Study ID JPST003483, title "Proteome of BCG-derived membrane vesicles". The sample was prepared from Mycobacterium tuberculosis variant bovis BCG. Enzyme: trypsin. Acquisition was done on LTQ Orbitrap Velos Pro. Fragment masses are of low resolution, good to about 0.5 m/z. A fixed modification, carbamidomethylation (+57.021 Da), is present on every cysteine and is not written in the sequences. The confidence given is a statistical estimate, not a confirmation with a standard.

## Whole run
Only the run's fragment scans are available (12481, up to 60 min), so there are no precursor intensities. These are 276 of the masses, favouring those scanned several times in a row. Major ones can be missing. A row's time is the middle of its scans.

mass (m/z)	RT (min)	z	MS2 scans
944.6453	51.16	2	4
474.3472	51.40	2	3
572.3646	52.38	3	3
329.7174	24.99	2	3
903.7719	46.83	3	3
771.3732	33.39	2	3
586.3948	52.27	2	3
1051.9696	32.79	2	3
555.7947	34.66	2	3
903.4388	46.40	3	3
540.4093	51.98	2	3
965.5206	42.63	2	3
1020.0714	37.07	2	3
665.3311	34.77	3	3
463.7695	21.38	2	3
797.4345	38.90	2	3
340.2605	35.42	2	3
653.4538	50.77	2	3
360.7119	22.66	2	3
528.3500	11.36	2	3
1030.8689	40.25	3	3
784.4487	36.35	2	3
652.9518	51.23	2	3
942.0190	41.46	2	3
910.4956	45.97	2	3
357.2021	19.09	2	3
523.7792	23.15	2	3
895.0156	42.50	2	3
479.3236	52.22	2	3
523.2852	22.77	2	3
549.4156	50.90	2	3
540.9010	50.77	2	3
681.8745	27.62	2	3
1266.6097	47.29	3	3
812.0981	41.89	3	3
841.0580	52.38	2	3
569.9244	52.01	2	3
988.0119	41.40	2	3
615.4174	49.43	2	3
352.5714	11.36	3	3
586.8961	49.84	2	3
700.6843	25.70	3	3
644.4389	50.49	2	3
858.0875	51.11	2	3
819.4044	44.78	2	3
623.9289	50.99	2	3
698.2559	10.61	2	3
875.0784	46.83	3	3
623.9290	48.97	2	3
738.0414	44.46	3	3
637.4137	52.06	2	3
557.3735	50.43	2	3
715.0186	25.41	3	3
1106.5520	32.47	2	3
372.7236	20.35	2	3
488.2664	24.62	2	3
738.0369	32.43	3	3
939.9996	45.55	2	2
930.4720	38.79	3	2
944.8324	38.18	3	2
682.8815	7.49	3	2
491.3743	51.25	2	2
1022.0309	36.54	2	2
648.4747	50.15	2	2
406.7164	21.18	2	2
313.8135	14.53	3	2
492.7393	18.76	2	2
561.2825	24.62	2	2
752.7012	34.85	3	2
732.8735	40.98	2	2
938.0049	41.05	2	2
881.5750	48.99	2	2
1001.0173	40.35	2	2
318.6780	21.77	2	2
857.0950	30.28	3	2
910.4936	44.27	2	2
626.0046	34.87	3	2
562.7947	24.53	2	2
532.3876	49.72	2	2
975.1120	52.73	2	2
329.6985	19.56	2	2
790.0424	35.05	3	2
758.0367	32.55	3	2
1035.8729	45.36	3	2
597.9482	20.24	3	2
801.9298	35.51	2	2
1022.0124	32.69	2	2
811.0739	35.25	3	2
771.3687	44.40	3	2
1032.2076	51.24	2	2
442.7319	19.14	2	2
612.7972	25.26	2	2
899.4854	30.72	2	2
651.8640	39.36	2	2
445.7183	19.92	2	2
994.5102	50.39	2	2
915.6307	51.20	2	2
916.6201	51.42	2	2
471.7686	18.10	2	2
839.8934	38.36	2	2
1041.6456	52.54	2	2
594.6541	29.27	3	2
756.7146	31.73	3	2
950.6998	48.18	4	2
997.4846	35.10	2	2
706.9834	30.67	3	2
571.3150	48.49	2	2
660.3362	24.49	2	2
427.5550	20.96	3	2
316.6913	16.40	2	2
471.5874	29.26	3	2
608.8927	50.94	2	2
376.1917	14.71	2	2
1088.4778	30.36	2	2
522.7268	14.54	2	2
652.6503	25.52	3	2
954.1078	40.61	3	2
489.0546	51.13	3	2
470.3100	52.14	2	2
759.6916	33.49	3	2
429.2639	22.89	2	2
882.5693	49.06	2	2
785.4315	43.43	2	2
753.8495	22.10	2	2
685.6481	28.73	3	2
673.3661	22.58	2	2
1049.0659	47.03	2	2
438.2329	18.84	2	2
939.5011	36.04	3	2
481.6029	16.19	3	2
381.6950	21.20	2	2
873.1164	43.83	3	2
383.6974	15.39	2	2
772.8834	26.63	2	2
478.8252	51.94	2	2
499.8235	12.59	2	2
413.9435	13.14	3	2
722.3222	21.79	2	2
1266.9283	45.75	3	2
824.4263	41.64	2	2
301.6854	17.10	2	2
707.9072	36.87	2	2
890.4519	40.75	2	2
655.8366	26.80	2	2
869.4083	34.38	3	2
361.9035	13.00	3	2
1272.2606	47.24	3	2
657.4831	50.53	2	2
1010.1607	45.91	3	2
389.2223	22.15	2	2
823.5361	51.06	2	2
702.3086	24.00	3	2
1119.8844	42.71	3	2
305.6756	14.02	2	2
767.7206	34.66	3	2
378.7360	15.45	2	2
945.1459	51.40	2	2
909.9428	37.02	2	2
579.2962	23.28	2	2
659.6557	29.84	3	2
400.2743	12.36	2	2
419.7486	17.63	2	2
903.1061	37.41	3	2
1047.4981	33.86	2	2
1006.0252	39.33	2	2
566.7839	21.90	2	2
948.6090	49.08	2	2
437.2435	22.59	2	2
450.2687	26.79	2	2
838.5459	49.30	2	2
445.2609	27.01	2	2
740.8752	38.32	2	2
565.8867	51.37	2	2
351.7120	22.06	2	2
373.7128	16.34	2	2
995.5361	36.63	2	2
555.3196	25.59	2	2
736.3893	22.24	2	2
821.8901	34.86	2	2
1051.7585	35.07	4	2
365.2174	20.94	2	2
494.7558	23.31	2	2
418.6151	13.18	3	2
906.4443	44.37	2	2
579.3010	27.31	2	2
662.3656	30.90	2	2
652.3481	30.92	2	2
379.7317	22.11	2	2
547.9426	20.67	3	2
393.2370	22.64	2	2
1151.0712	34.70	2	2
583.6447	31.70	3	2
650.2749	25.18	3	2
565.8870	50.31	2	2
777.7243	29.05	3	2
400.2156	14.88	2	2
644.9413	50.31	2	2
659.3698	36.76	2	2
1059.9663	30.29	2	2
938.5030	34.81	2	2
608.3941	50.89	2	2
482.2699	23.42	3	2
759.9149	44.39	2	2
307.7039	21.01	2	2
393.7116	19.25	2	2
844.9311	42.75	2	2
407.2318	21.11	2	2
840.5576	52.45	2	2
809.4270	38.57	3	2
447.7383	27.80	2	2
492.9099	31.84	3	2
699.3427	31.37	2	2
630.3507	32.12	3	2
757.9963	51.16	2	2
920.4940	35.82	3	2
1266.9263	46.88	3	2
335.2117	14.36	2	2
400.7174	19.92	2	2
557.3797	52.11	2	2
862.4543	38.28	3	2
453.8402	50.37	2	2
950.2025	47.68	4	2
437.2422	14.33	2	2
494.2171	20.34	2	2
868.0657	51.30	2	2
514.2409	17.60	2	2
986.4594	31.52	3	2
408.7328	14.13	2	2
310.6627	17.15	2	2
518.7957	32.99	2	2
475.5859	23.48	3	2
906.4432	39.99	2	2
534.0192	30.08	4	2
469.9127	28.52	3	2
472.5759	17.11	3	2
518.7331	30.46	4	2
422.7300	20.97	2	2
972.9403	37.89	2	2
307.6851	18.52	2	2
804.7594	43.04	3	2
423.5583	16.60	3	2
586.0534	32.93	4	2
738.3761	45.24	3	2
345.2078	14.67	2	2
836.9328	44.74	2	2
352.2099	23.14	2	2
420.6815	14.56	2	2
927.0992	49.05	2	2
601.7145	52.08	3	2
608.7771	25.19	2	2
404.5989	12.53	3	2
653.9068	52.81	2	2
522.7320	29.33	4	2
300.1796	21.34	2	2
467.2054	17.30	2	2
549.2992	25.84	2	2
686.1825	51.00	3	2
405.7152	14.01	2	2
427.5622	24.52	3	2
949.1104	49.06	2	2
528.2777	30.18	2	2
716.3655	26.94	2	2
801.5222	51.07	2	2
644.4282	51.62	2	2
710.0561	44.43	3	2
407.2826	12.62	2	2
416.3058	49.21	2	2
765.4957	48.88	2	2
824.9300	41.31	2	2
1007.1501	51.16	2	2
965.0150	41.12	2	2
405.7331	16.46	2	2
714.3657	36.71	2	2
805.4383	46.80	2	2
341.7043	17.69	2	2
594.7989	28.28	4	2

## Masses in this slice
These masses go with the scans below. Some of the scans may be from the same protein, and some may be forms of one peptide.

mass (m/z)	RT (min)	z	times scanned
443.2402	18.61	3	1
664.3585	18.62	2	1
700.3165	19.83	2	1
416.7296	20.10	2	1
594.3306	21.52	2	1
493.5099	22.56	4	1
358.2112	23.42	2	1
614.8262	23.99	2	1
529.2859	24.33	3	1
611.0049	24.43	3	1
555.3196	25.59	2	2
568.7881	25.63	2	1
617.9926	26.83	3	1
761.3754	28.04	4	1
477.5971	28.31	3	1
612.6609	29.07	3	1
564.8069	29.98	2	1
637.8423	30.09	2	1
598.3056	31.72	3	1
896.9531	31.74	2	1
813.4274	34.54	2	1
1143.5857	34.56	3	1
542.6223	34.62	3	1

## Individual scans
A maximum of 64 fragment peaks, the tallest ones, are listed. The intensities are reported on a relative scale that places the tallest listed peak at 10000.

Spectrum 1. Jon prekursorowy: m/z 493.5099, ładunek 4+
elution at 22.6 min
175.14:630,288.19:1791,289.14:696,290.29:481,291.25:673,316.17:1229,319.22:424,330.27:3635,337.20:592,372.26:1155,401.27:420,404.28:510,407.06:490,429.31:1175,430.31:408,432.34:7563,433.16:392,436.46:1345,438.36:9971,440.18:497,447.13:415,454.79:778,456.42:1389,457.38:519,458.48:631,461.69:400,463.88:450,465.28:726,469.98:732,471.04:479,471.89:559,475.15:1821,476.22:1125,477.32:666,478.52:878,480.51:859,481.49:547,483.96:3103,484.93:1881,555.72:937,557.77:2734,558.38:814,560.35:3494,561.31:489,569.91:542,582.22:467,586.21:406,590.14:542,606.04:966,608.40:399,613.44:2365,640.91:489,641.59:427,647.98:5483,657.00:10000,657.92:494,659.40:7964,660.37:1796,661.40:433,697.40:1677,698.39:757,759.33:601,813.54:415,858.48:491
Putative peptide: HHATLVPTPGGTEIRDNR (high)
Source protein: ABC transporter ATP-binding/permease protein Rv1747 (Rv1747, O65934)
What each peak is:
y1+ 175.14
b6++ 330.27
y10+++ 372.26
y3+ 404.28
b8++ or b4-H2O+ 429.31
y12+++ 438.36
b4+ 447.13
y10++ 557.77
y4+ or b5+ 560.35
y11++ 608.40
y12-H2O++ 647.98
y12++ 657.00
b6+ 659.40
b6+ iso1 660.37
b14-H2O++ or y13-H2O++ 697.40
y15++ 813.54

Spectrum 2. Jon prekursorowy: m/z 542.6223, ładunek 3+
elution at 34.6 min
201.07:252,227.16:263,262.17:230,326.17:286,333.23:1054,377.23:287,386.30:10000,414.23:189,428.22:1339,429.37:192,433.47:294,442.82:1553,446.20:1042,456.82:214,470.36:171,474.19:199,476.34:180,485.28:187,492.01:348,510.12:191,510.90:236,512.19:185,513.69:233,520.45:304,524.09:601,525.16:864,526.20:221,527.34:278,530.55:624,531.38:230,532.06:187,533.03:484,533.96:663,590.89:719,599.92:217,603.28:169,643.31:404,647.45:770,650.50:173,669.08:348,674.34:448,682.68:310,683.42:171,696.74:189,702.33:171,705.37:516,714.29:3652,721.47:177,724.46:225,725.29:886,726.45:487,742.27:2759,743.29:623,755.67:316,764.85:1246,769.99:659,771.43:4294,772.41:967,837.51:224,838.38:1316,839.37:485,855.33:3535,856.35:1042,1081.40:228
Putative peptide: ANDNDIVIPEVLASR (high)
Source protein: ABC transporter ATP-binding/permease protein Rv1747 (Rv1747, O65934)
What each peak is:
y2+ 262.17
y3+ 333.23
y7-H2O++ 377.23
y7++ 386.30
b8++ or y4-H2O+ 428.22
y8++ 442.82
y4+ 446.20
y5-H2O+ 527.34
b11++ 590.89
b6+ 643.31
b12++ 647.45
y6+ 674.34
b7-NH3+ 725.29
b7+ 742.27
b7+ iso1 743.29
y7+ 771.43
y7+ iso1 772.41
b8-NH3+ 838.38
b8-NH3+ iso1 839.37
b8+ 855.33
b8+ iso1 856.35
b10+ 1081.40

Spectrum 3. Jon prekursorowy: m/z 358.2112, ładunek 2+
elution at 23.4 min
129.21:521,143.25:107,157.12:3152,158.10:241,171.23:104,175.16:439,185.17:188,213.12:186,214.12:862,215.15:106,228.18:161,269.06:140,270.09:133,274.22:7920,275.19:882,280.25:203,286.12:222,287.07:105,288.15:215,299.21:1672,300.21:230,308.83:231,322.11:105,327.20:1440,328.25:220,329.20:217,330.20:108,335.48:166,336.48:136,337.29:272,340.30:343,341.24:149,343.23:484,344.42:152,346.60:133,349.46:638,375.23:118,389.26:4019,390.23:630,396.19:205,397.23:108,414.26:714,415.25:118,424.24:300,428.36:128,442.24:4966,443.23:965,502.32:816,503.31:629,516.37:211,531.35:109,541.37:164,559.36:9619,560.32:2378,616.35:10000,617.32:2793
Putative peptide: VGGLDVR (high)
Source protein: ABC transporter ATP-binding/permease protein Rv1747 (Rv1747, O65934)
What each peak is:
a2+ 129.21
b2+ 157.12
y1+ 175.16
b3+ 214.12
y2+ 274.22
y5++ 280.25
a4+ 299.21
y6++ 308.83
b4+ 327.20
y3+ 389.26
y3+ iso1 390.23
a5+ 414.26
b5-H2O+ 424.24
b5+ 442.24
b5+ iso1 443.23
y4+ 502.32
y5+ 559.36
y5+ iso1 560.32
y6+ 616.35
y6+ iso1 617.32

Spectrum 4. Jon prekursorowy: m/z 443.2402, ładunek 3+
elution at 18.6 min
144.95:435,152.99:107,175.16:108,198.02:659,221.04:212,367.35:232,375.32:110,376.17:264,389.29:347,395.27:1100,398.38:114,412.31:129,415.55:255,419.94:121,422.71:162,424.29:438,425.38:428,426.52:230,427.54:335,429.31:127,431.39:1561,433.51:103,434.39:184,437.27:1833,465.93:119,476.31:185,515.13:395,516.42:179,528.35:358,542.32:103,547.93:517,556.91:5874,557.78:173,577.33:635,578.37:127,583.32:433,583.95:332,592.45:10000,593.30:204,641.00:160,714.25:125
Putative peptide: GSAGRPPQTTSIR (high)
Source protein: ABC transporter ATP-binding/permease protein Rv1747 (Rv1747, O65934)
What each peak is:
b3-H2O+ 198.02
b8-H2O++ 367.35
b8++ 376.17
y11+++ 395.27
precursor-H2O+++ 437.27
y9++ 528.35
y10-H2O++ 547.93
y10++ 556.91
y11++ 592.45

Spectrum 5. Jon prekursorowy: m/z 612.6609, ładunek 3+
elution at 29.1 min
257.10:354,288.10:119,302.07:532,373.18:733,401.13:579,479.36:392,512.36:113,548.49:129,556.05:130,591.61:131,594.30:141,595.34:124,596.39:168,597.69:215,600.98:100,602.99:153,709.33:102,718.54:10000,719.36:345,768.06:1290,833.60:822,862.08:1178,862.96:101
Putative peptide: IGMVPQDDVVHGQLTVK (fairly high)
Source protein: ABC transporter ATP-binding/permease protein Rv1747 (Rv1747, O65934)
What each peak is:
b3+ 302.07
a4+ 373.18
b4+ 401.13
y13+++ 479.36
y13++ 718.54
y14++ 768.06
y15++ 833.60
y16++ 862.08

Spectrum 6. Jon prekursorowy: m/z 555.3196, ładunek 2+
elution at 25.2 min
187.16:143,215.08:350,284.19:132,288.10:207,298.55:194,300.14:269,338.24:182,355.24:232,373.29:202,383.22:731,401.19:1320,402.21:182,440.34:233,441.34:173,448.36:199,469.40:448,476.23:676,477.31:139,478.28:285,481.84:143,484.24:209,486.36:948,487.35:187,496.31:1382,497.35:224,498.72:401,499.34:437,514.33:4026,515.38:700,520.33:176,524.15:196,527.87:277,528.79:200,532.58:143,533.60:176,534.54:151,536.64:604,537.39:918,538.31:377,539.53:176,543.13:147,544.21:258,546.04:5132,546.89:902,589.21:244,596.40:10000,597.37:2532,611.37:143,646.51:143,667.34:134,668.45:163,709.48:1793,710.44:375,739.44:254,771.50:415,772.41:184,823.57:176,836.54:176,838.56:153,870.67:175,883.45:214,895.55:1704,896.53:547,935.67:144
Putative peptide: LTGELPPGAVR (high)
Source protein: ABC transporter ATP-binding/permease protein Rv1747 (Rv1747, O65934)
What each peak is:
b2+ 215.08
y7++ 355.24
a4+ 373.29
b4-H2O+ 383.22
b4+ 401.19
a5+ 486.36
b5-H2O+ 496.31
y10++ 498.72
y5+ 499.34
b5+ 514.33
b5+ iso1 515.38
precursor-H2O++ 546.04
y6+ 596.40
y6+ iso1 597.37
y7+ 709.48
y7+ iso1 710.44
y9+ 895.55
y9+ iso1 896.53

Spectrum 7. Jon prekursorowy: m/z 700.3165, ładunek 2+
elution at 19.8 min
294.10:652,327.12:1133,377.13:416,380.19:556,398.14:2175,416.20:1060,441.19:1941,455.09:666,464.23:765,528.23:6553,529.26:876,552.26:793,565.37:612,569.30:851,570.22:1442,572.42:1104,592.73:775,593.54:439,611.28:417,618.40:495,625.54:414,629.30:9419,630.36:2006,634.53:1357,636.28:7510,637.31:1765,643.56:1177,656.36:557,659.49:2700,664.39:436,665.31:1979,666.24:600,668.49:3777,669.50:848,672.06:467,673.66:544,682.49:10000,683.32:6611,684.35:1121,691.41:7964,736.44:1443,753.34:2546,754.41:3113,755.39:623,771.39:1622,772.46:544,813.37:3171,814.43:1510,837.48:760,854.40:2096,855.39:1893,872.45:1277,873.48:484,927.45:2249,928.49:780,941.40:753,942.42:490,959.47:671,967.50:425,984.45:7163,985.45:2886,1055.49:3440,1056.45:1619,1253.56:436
Putative peptide: GGTEAGNLATSM(+15.99)M(+15.99)K (high)
Source protein: ABC transporter ATP-binding/permease protein Rv1747 (Rv1747, O65934)
What each peak is:
y2+ 294.10
b4-H2O+ 327.12
b5-H2O+ 398.14
b5+ 416.20
y3+ 441.19
y8++ 464.23
y4+ 528.23
y4+ iso1 529.26
b7-H2O+ 569.30
b7-NH3+ 570.22
y11++ 592.73
y5-H2O+ 611.28
y5+ 629.30
y5+ iso1 630.36
y12-H2O++ 634.53
y12++ 643.56
y13++ 672.06
precursor-H2O++ 691.41
b9-H2O+ 753.34
b9+ 771.39
b9+ iso1 772.46
y7+ 813.37
y7+ iso1 814.43
b10-H2O+ 854.40
b10+ 872.45
b10+ iso1 873.48
y8+ 927.45
y8+ iso1 928.49
b11-H2O+ 941.40
b11+ 959.47
y9-NH3+ 967.50
y9+ 984.45
y9+ iso1 985.45
y10+ 1055.49
y10+ iso1 1056.45
b13+ 1253.56

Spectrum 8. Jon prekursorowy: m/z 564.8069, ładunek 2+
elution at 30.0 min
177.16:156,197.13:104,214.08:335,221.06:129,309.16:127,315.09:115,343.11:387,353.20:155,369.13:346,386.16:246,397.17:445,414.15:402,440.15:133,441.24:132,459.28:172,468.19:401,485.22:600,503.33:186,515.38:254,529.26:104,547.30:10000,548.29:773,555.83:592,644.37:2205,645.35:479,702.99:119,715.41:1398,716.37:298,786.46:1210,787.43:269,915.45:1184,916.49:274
Putative peptide: VNEAAPTWLK (high)
Source protein: Serine protease Rv3671c (Rv3671c, P9WHR9)
What each peak is:
b2+ 214.08
b3+ 343.11
a4+ 386.16
b4-NH3+ 397.17
b4+ 414.15
b5-NH3+ 468.19
b5+ 485.22
y9++ 515.38
y4+ 547.30
y4+ iso1 548.29
precursor-H2O++ 555.83
y5+ 644.37
y5+ iso1 645.35
y6+ 715.41
y6+ iso1 716.37
y7+ 786.46
y7+ iso1 787.43
y8+ 915.45
y8+ iso1 916.49

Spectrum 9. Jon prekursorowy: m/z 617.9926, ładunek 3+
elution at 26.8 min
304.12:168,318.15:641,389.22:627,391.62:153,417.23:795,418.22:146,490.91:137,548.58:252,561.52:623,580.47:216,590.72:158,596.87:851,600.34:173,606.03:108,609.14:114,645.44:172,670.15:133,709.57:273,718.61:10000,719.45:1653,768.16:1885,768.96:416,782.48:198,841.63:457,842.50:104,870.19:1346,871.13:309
Relative to scan 5, the neutral mass is about 16.00 Da heavier. The peaks in common include scan 5's y13++ and y14++. Moved by the same mass, divided by the ion's charge: that scan's b3+ to 318.15, b4+ to 417.23, y15++ to 841.63, y16++ to 870.19.
Putative peptide: IGM(+15.99)VPQDDVVHGQLTVK (high)
Source protein: ABC transporter ATP-binding/permease protein Rv1747 (Rv1747, O65934)
What each peak is:
b3+ 318.15
a4+ 389.22
b4+ 417.23
b4+ iso1 418.22
y10++ 548.58
y15+++ 561.52
y16+++ 580.47
y11-H2O++ 596.87
y13-H2O++ 709.57
y13++ 718.61
y14++ 768.16
y15++ 841.63
y16++ 870.19

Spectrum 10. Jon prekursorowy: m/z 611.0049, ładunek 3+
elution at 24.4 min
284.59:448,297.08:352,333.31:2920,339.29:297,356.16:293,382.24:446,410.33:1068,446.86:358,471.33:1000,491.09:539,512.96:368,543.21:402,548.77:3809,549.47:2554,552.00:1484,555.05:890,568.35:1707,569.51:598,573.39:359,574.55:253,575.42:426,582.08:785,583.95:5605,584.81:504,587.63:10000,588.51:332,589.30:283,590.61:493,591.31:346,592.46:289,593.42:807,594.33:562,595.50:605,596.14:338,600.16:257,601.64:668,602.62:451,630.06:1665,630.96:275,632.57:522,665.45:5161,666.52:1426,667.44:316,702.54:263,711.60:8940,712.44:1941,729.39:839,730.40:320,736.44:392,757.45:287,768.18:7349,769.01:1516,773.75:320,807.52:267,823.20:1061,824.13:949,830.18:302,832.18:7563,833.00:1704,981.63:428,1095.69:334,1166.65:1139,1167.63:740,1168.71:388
Putative peptide: APQIYRPPTAAPPPAGAR (high)
Source protein: ABC transporter ATP-binding/permease protein Rv1747 (Rv1747, O65934)
What each peak is:
y7++ 333.31
a4+ 382.24
b4+ 410.33
y5+ 471.33
b9++ 512.96
b10++ 548.77
y12++ 552.00
y16+++ 555.05
y6+ 568.35
y6+ iso1 569.51
b5+ 573.39
b11++ 583.95
y17+++ 587.63
y13++ 630.06
b12++ 632.57
y7+ 665.45
y7+ iso1 666.52
y14++ 711.60
b6+ or b14++ 729.39
y8+ 736.44
y15++ 768.18
y9+ 807.52
y16-H2O++ 823.20
y16++ 832.18
b10+ 1095.69
b11+ 1166.65
b11+ iso1 1167.63

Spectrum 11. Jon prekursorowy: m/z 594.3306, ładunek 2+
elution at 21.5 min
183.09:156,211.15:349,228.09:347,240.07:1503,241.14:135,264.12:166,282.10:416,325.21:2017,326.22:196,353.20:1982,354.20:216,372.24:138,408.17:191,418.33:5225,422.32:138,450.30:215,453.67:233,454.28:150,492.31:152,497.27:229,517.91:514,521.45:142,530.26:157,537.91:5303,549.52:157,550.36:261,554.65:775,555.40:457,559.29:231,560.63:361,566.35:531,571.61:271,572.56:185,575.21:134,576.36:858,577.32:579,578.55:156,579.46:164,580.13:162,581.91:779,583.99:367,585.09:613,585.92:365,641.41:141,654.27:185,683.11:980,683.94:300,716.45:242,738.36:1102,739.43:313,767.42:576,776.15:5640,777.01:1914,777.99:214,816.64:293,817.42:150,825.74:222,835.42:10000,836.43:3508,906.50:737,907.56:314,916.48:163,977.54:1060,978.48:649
Putative peptide: IPAAPPSGPQPR (high)
Source protein: ABC transporter ATP-binding/permease protein Rv1747 (Rv1747, O65934)
What each peak is:
b2+ 211.15
b3+ 282.10
a4+ 325.21
b4+ 353.20
b4+ iso1 354.20
y8++ 418.33
b5+ 450.30
y4+ 497.27
y11++ 537.91
y7+ 738.36
y7+ iso1 739.43
y8+ 835.42
y8+ iso1 836.43
y9+ 906.50
y9+ iso1 907.56
b10+ 916.48
y10+ 977.54
y10+ iso1 978.48

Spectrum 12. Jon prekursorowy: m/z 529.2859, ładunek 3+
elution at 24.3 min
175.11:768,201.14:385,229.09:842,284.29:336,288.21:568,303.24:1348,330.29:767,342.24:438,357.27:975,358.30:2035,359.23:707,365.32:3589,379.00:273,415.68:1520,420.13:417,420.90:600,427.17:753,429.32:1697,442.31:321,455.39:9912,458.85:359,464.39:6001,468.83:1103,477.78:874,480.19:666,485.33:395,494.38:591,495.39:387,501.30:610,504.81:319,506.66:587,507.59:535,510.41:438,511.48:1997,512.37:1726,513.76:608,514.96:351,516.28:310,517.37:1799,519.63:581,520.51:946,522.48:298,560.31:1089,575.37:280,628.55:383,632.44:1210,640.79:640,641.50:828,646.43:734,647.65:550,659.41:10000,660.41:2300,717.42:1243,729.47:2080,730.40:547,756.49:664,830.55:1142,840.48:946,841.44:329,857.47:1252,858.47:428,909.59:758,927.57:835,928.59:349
Relative to scan 1, this peptide measures about 385.17 Da lighter. Recurring here: scan 1's b6+, b6++ and y1+. Shifted by that mass, divided by the ion's charge: scan 1's y10++ to 365.32 (y7++ here), y11++ to 415.68 (y8++ here), y12++ to 464.39 (y9++ here).
Putative peptide: HHATLVPTPGGTEIR (high)
Source protein: ABC transporter ATP-binding/permease protein Rv1747 (Rv1747, O65934)
What each peak is:
y1+ 175.11
b6++ 330.29
y7++ 365.32
y8++ 415.68
b8++ or b4-H2O+ 429.32
y9-H2O++ 455.39
y9++ 464.39
b9-H2O++ 468.83
b9++ 477.78
y4-NH3+ 501.30
y10++ 513.76
b5+ 560.31
y5+ 575.37
y6+ 632.44
b6+ 659.41
b6+ iso1 660.41
y7+ 729.47
y7+ iso1 730.40
b7+ 756.49
y8+ 830.55
b8+ 857.47
b8+ iso1 858.47
y9-H2O+ 909.59
y9+ 927.57
y9+ iso1 928.59

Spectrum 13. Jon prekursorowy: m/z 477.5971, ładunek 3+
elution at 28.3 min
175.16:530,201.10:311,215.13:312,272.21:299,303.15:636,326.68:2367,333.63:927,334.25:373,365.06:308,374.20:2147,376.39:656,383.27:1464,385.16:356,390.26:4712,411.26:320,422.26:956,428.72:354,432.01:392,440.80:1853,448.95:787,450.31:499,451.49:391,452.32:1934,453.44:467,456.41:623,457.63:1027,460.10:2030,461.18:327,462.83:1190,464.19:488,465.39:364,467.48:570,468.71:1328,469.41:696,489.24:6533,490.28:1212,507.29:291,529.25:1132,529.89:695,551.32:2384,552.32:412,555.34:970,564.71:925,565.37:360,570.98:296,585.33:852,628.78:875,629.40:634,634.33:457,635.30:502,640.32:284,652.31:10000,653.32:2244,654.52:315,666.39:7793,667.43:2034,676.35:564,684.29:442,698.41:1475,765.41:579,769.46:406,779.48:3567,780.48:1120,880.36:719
Putative peptide: RVPVVDIYDAQR (high)
Source protein: ABC transporter ATP-binding/permease protein Rv1747 (Rv1747, O65934)
What each peak is:
y1+ 175.16
y2+ 303.15
y5++ 326.68
b6++ 333.63
y3+ 374.20
y6++ 383.27
b7++ 390.26
y7++ 440.80
b4+ 452.32
b4+ iso1 453.44
b8-H2O++ 462.83
y4+ 489.24
b9++ 529.25
b5+ 551.32
b5+ iso1 552.32
b10++ 564.71
b11++ or y11-H2O++ 628.78
y5-H2O+ 634.33
y5-NH3+ 635.30
y5+ 652.31
y5+ iso1 653.32
b6+ 666.39
b6+ iso1 667.43
y6+ 765.41
b7+ 779.48
b7+ iso1 780.48
y7+ 880.36

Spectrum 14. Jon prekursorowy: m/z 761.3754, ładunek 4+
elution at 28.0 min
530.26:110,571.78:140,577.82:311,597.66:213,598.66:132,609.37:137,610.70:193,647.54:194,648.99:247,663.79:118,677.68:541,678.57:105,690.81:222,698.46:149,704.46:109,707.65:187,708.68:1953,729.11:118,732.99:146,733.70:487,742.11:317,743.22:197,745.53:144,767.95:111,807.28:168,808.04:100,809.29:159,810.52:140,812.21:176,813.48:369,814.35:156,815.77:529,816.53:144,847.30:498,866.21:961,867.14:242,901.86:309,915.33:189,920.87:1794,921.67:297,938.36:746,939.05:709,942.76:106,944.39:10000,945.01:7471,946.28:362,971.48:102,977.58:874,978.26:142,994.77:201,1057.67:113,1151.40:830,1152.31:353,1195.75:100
Putative peptide: LVAGYTHPTDGTVTFEGHNVHAEYASLR (high)
Source protein: ABC transporter ATP-binding/permease protein Rv1747 (Rv1747, O65934)
What each peak is:
y15+++ 577.82
y11++ 648.99
y23+++ 847.30
y15++ 866.21
y25+++ 920.87
y26+++ 944.39
y8+ 946.28
y27+++ 977.58
y18++ 994.77
y21++ 1151.40

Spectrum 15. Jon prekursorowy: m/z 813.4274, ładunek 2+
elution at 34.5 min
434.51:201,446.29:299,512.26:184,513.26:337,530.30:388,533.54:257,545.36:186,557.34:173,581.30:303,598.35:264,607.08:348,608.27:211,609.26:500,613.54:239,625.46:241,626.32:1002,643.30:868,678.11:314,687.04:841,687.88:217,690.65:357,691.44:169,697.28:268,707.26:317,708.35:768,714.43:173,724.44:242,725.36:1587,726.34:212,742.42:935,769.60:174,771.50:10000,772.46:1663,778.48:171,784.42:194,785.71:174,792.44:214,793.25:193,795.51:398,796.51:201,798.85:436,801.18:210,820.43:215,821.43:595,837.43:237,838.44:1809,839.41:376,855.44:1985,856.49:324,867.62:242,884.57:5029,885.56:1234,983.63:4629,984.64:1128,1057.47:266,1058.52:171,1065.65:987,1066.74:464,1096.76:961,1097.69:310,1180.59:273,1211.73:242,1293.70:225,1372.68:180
The same neutral mass as scan 2, at another charge and at about the same time. The peaks in common include scan 2's b6+, b7+, b8+, y4+ and y7+.
Putative peptide: ANDNDIVIPEVLASR (high)
Source protein: ABC transporter ATP-binding/permease protein Rv1747 (Rv1747, O65934)
What each peak is:
y4+ 446.29
b5-H2O+ 512.26
b5-NH3+ 513.26
b5+ 530.30
y5+ 545.36
b6-NH3+ 626.32
b6+ 643.30
b7-H2O+ 724.44
b7-NH3+ 725.36
b7-NH3+ iso1 726.34
b7+ 742.42
y7+ 771.50
y7+ iso1 772.46
b8-H2O+ 837.43
b8-NH3+ 838.44
b8-NH3+ iso1 839.41
b8+ 855.44
b8+ iso1 856.49
y8-NH3+ 867.62
y8+ 884.57
y8+ iso1 885.56
y9+ 983.63
y9+ iso1 984.64
y10+ 1096.76
y10+ iso1 1097.69
b11+ 1180.59
y11+ 1211.73
b12+ 1293.70

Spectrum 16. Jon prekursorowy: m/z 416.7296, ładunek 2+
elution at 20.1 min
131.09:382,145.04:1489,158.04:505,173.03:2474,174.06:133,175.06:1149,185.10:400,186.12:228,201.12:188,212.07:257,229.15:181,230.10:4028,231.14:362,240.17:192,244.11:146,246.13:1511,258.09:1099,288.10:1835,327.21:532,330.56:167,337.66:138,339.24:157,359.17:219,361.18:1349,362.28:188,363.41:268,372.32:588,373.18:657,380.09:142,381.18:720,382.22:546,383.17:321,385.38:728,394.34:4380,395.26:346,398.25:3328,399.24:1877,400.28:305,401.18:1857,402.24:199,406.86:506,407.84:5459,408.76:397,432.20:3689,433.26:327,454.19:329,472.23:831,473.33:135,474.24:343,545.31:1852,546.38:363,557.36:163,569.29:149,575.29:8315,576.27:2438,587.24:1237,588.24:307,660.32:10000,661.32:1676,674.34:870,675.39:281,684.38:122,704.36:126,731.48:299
Putative peptide: SSLLADAR (high)
Source protein: Spermatogenesis-associated protein 20-like TRX domain-containing protein (DKC2_1155, A0AAQ2Z226)
What each peak is:
b2+ or y1+ 175.06
y2+ 246.13
b3+ 288.10
y3+ 361.18
y3+ iso1 362.28
b4+ 401.18
b4+ iso1 402.24
precursor-H2O++ 407.84
y4+ 432.20
y4+ iso1 433.26
b5-H2O+ 454.19
b5+ 472.23
b5+ iso1 473.33
y5+ 545.31
y5+ iso1 546.38
b6+ 587.24
b6+ iso1 588.24

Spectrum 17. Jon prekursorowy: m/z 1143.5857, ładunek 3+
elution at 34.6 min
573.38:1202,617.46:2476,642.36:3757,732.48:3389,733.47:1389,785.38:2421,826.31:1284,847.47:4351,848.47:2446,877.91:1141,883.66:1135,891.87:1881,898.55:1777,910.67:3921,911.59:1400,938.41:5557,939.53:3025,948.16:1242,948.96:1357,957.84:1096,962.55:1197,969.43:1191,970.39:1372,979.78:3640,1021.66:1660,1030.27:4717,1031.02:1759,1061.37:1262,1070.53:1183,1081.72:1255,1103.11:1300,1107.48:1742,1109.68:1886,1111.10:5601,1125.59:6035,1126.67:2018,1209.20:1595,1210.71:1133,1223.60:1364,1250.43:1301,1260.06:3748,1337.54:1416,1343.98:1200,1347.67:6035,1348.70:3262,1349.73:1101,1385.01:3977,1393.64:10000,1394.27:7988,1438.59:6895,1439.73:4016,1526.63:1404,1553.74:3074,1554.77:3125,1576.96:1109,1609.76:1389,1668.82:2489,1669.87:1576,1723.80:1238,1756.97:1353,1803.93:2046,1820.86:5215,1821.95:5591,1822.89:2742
Putative peptide: LPNLSAGAWPTDGPPQTGTLGSGQLQ(+0.98)QLPPATTR (low) / LPNLSAGAWPTDGPPQTGTLGSGQLQQ(+0.98)LPPATTR (very low)
The peaks do not settle the modification site.
Source protein: ABC transporter ATP-binding/permease protein Rv1747 (Rv1747, O65934), if the peptide is right
What each peak is (top candidate):
y6+ 642.36
y8+ 883.66
b9+ 910.67
b9+ iso1 911.59
y10+ 1125.59
y10+ iso1 1126.67
b25++ 1209.20
b12+ 1223.60
y25++ 1260.06
b27++ 1337.54
b28++ 1394.27
b31++ 1526.63
y32++ 1609.76
y16+ 1668.82
y16+ iso1 1669.87

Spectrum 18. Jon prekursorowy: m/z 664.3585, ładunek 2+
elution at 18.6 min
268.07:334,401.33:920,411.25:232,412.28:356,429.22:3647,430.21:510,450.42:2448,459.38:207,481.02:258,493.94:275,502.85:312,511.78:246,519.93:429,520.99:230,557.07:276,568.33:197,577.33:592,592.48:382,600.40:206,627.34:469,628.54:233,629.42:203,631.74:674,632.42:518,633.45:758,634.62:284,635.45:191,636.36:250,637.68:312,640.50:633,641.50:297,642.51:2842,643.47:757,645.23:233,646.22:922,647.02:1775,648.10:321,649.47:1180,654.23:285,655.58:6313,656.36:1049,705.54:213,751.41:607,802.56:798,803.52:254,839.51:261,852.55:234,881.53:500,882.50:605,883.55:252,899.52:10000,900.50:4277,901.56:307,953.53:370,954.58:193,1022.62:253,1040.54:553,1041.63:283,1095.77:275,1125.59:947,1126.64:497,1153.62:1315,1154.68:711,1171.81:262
Putative peptide: GSAGRPPQTTSIR (high)
Source protein: ABC transporter ATP-binding/permease protein Rv1747 (Rv1747, O65934)
What each peak is:
a5+ 401.33
b5-H2O+ 411.25
b5-NH3+ 412.28
b5+ 429.22
b5+ iso1 430.21
y8++ 450.42
y5+ 577.33
precursor-H2O++ 655.58
y6+ 705.54
b8+ 751.41
y7+ 802.56
y7+ iso1 803.52
b9+ 852.55
y8-H2O+ 881.53
y8-NH3+ 882.50
y8-NH3+ iso1 883.55
y8+ 899.52
y8+ iso1 900.50
b10+ 953.53
b10+ iso1 954.58
b11+ 1040.54
b11+ iso1 1041.63
a12+ 1125.59
b12+ 1153.62
b12+ iso1 1154.68

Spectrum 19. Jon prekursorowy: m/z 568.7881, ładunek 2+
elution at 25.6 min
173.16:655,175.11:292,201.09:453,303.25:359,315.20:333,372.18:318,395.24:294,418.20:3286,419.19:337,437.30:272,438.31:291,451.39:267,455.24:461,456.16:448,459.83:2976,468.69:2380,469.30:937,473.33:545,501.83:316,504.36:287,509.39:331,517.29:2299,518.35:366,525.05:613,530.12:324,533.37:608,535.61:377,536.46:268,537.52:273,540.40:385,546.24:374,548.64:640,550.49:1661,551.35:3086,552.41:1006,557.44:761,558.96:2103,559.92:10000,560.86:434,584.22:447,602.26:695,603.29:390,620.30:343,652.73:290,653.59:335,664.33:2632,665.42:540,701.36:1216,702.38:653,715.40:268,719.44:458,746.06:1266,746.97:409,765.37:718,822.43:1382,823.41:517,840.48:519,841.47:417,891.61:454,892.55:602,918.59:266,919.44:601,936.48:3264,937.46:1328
Putative peptide: SINGTFVN(+0.98)GAR (high)
Source protein: ABC transporter ATP-binding/permease protein Rv1747 (Rv1747, O65934)
What each peak is:
a2+ 173.16
y1+ 175.11
b2+ 201.09
y3+ 303.25
b3+ 315.20
b4+ 372.18
y4+ 418.20
y4+ iso1 419.19
b5-H2O+ 455.24
y9-H2O++ 459.83
y9++ 468.69
b5+ 473.33
y5+ 517.29
y5+ iso1 518.35
precursor-H2O++ 559.92
b6-H2O+ 602.26
b6+ 620.30
y6+ 664.33
y6+ iso1 665.42
b7-H2O+ 701.36
b7+ 719.44
y7+ 765.37
y8+ 822.43
y8+ iso1 823.41
y9-NH3+ 919.44
y9+ 936.48
y9+ iso1 937.46

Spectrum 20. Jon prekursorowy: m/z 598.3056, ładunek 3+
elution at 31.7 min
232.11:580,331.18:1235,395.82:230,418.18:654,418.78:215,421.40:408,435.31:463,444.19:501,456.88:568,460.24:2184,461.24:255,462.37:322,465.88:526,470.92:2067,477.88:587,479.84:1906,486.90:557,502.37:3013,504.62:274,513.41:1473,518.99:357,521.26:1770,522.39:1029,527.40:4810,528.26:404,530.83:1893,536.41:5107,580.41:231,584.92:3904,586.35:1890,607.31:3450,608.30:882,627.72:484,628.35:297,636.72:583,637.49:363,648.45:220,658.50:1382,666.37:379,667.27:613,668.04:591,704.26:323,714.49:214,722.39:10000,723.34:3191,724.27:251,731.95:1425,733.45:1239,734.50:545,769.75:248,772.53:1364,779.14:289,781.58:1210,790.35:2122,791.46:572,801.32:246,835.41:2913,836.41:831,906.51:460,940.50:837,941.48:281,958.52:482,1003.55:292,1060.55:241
Putative peptide: VHIGNPDGPALDFEVGR (high)
Source protein: ABC transporter ATP-binding/permease protein Rv1747 (Rv1747, O65934)
What each peak is:
y2+ 232.11
y3+ 331.18
b8++ 395.82
y7++ 418.18
b9++ 444.19
y4+ 460.24
y4+ iso1 461.24
b10-H2O++ 470.92
b10++ 479.84
y9++ 502.37
b5+ 521.26
b11-H2O++ 527.40
y10++ 530.83
b11++ 536.41
b12-H2O++ 584.92
y5+ 607.31
y5+ iso1 608.30
y12++ 636.72
b13-H2O++ 658.50
b13++ 667.27
y6+ or y14++ 722.39
b14++ 731.95
b7+ 733.45
b7+ iso1 734.50
b15-H2O++ 772.53
b15++ 781.58
b8+ 790.35
b8+ iso1 791.46
y7+ 835.41
y7+ iso1 836.41
y8+ 906.51
b10-H2O+ 940.50
b10+ 958.52
y9+ 1003.55
y10+ 1060.55

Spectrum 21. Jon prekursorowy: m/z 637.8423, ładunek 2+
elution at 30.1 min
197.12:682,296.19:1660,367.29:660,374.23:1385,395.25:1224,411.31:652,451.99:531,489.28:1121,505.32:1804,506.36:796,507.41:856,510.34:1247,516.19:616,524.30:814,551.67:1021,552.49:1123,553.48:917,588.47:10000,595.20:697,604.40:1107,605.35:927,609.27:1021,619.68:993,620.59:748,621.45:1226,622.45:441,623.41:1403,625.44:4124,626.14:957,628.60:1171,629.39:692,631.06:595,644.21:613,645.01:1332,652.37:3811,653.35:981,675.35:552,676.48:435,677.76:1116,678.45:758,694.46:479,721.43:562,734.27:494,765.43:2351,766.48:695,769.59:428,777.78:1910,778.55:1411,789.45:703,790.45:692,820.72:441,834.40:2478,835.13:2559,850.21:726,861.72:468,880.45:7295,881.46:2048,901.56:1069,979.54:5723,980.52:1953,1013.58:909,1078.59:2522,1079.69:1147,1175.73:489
Compared with scan 13, this peptide measures about 156.10 Da lighter. Recurring here: that scan's y3+, y4+, y5+, y6+ and y7+. Shifted by that mass: scan 13's b4+ to 296.19 (b3+ here), b5+ to 395.25 (b4+ here), b6+ to 510.34 (b5+ here), b7+ to 623.41 (b6+ here).
Putative peptide: VPVVDIYDAQR (high)
Source protein: ABC transporter ATP-binding/permease protein Rv1747 (Rv1747, O65934)
What each peak is:
b2+ 197.12
b3+ 296.19
a4+ 367.29
y3+ 374.23
b4+ 395.25
y4+ 489.28
b5+ 510.34
y10++ 588.47
b6+ 623.41
y5+ 652.37
y5+ iso1 653.35
y6+ 765.43
y6+ iso1 766.48
y7+ 880.45
y7+ iso1 881.46
b8+ 901.56
y8+ 979.54
y8+ iso1 980.52
y9+ 1078.59
y9+ iso1 1079.69
y10+ 1175.73

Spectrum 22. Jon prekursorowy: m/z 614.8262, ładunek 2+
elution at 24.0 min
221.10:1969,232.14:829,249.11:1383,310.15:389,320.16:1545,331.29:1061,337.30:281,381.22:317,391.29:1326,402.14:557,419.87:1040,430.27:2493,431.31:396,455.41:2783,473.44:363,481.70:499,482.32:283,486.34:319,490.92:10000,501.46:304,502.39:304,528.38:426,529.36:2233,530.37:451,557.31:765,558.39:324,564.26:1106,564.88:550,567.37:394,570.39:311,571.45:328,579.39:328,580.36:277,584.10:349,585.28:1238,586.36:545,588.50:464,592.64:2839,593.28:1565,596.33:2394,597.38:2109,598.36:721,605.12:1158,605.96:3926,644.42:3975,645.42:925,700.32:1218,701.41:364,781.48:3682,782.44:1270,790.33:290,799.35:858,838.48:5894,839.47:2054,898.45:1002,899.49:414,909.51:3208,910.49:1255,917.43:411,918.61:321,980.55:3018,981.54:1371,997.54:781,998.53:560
Putative peptide: TFAAGHDVVVGR (high)
Source protein: ABC transporter ATP-binding/permease protein Rv1747 (Rv1747, O65934)
What each peak is:
a2+ 221.10
y2+ 232.14
b2+ 249.11
b3+ 320.16
y3+ 331.29
b4+ or y7++ 391.29
y8++ 419.87
y4+ or b5-H2O+ 430.27
y9++ 455.41
y10++ 490.92
y5+ 529.36
y5+ iso1 530.37
a6+ 557.31
y11++ 564.26
b6-H2O+ 567.37
b6+ 585.28
b6+ iso1 586.36
precursor-H2O++ 605.96
y6+ 644.42
y6+ iso1 645.42
b7+ 700.32
b7+ iso1 701.41
y7+ 781.48
y7+ iso1 782.44
b8+ 799.35
y8+ 838.48
y8+ iso1 839.47
b9+ 898.45
b9+ iso1 899.49
y9+ 909.51
y9+ iso1 910.49
y10+ 980.55
y10+ iso1 981.54
b10+ 997.54
b10+ iso1 998.53

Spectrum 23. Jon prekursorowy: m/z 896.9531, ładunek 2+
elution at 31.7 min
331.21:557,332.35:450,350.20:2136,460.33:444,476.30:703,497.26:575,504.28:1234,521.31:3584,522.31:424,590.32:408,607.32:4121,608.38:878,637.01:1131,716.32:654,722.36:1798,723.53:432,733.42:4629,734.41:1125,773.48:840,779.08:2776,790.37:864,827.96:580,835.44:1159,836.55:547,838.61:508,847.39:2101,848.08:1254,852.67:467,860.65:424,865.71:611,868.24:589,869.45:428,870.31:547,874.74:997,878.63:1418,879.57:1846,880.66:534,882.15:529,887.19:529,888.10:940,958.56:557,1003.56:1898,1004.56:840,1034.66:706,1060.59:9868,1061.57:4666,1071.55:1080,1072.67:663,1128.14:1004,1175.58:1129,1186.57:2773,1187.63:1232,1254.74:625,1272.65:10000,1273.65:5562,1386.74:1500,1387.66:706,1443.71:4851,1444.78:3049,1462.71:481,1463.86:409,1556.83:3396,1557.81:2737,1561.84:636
The same neutral mass as scan 20, in a different charge state and at about the same time. Recurring here: scan 20's b10+, y3+, y4+, y5+, y7+, y9+, y10+ and y12++.
Putative peptide: VHIGNPDGPALDFEVGR (high)
Source protein: ABC transporter ATP-binding/permease protein Rv1747 (Rv1747, O65934)
What each peak is:
y3+ 331.21
b3+ 350.20
y4+ 460.33
b5-NH3+ 504.28
b5+ 521.31
b5+ iso1 522.31
y5+ 607.32
y5+ iso1 608.38
y12++ 637.01
b7-NH3+ 716.32
y6+ 722.36
y6+ iso1 723.53
b7+ 733.42
b7+ iso1 734.41
b8-NH3+ 773.48
y15++ 779.08
b8+ 790.37
y7+ 835.44
y7+ iso1 836.55
y16-H2O++ 838.61
y16++ 847.39
b9-NH3+ 870.31
precursor-H2O++ 888.10
b10+ 958.56
y9+ 1003.56
y9+ iso1 1004.56
y10+ 1060.59
y10+ iso1 1061.57
b11+ 1071.55
b11+ iso1 1072.67
y11+ 1175.58
b12+ 1186.57
b12+ iso1 1187.63
y12-H2O+ 1254.74
y12+ 1272.65
y12+ iso1 1273.65
y13+ 1386.74
y13+ iso1 1387.66
y14+ 1443.71
y14+ iso1 1444.78
b14+ 1462.71
b14+ iso1 1463.86
y15+ 1556.83
y15+ iso1 1557.81
b15+ 1561.84

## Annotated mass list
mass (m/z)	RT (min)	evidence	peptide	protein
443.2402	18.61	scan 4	GSAGRPPQTTSIR	Rv1747
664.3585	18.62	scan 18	GSAGRPPQTTSIR	Rv1747
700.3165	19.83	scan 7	GGTEAGNLATSM(+15.99)M(+15.99)K	Rv1747
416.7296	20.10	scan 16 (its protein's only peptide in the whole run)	SSLLADAR	Spermatogenesis-associated protein 20-like TRX domain-containing protein (A0AAQ2Z226) (rests on one peptide)
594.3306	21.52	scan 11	IPAAPPSGPQPR	Rv1747
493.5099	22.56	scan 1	HHATLVPTPGGTEIRDNR	Rv1747
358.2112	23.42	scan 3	VGGLDVR	Rv1747
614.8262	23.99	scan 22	TFAAGHDVVVGR	Rv1747
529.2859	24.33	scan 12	HHATLVPTPGGTEIR	Rv1747
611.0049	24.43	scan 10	APQIYRPPTAAPPPAGAR	Rv1747
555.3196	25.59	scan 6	LTGELPPGAVR	Rv1747
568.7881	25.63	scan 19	SINGTFVN(+0.98)GAR	Rv1747
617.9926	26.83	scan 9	IGM(+15.99)VPQDDVVHGQLTVK	Rv1747
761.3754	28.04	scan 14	LVAGYTHPTDGTVTFEGHNVHAEYASLR	Rv1747
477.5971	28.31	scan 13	RVPVVDIYDAQR	Rv1747
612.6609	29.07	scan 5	IGMVPQDDVVHGQLTVK	Rv1747
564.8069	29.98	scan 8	VNEAAPTWLK	Rv3671c
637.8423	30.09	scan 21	VPVVDIYDAQR	Rv1747
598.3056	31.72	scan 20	VHIGNPDGPALDFEVGR	Rv1747
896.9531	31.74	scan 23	VHIGNPDGPALDFEVGR	Rv1747
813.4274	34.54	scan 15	ANDNDIVIPEVLASR	Rv1747
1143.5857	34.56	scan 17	LPNLSAGAWPTDGPPQTGTLGSGQLQ(+0.98)QLPPATTR (only a guess)	Rv1747, if the peptide is right
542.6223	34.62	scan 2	ANDNDIVIPEVLASR	Rv1747

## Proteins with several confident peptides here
- Scans 1, 2, 3, 4, 5, 6, 7, 9, 10, 11, 12, 13, 14, 15, 18, 19, 20, 21, 22 and 23: 16 peptides of ABC transporter ATP-binding/permease protein Rv1747 (Rv1747, O65934). These scans cover residues 22-33, 77-105, 108-120, 155-166, 183-214, 221-231, 235-278, 316-322, 364-391 and 394-410 of its 865 residues. Scan 17 may belong here too.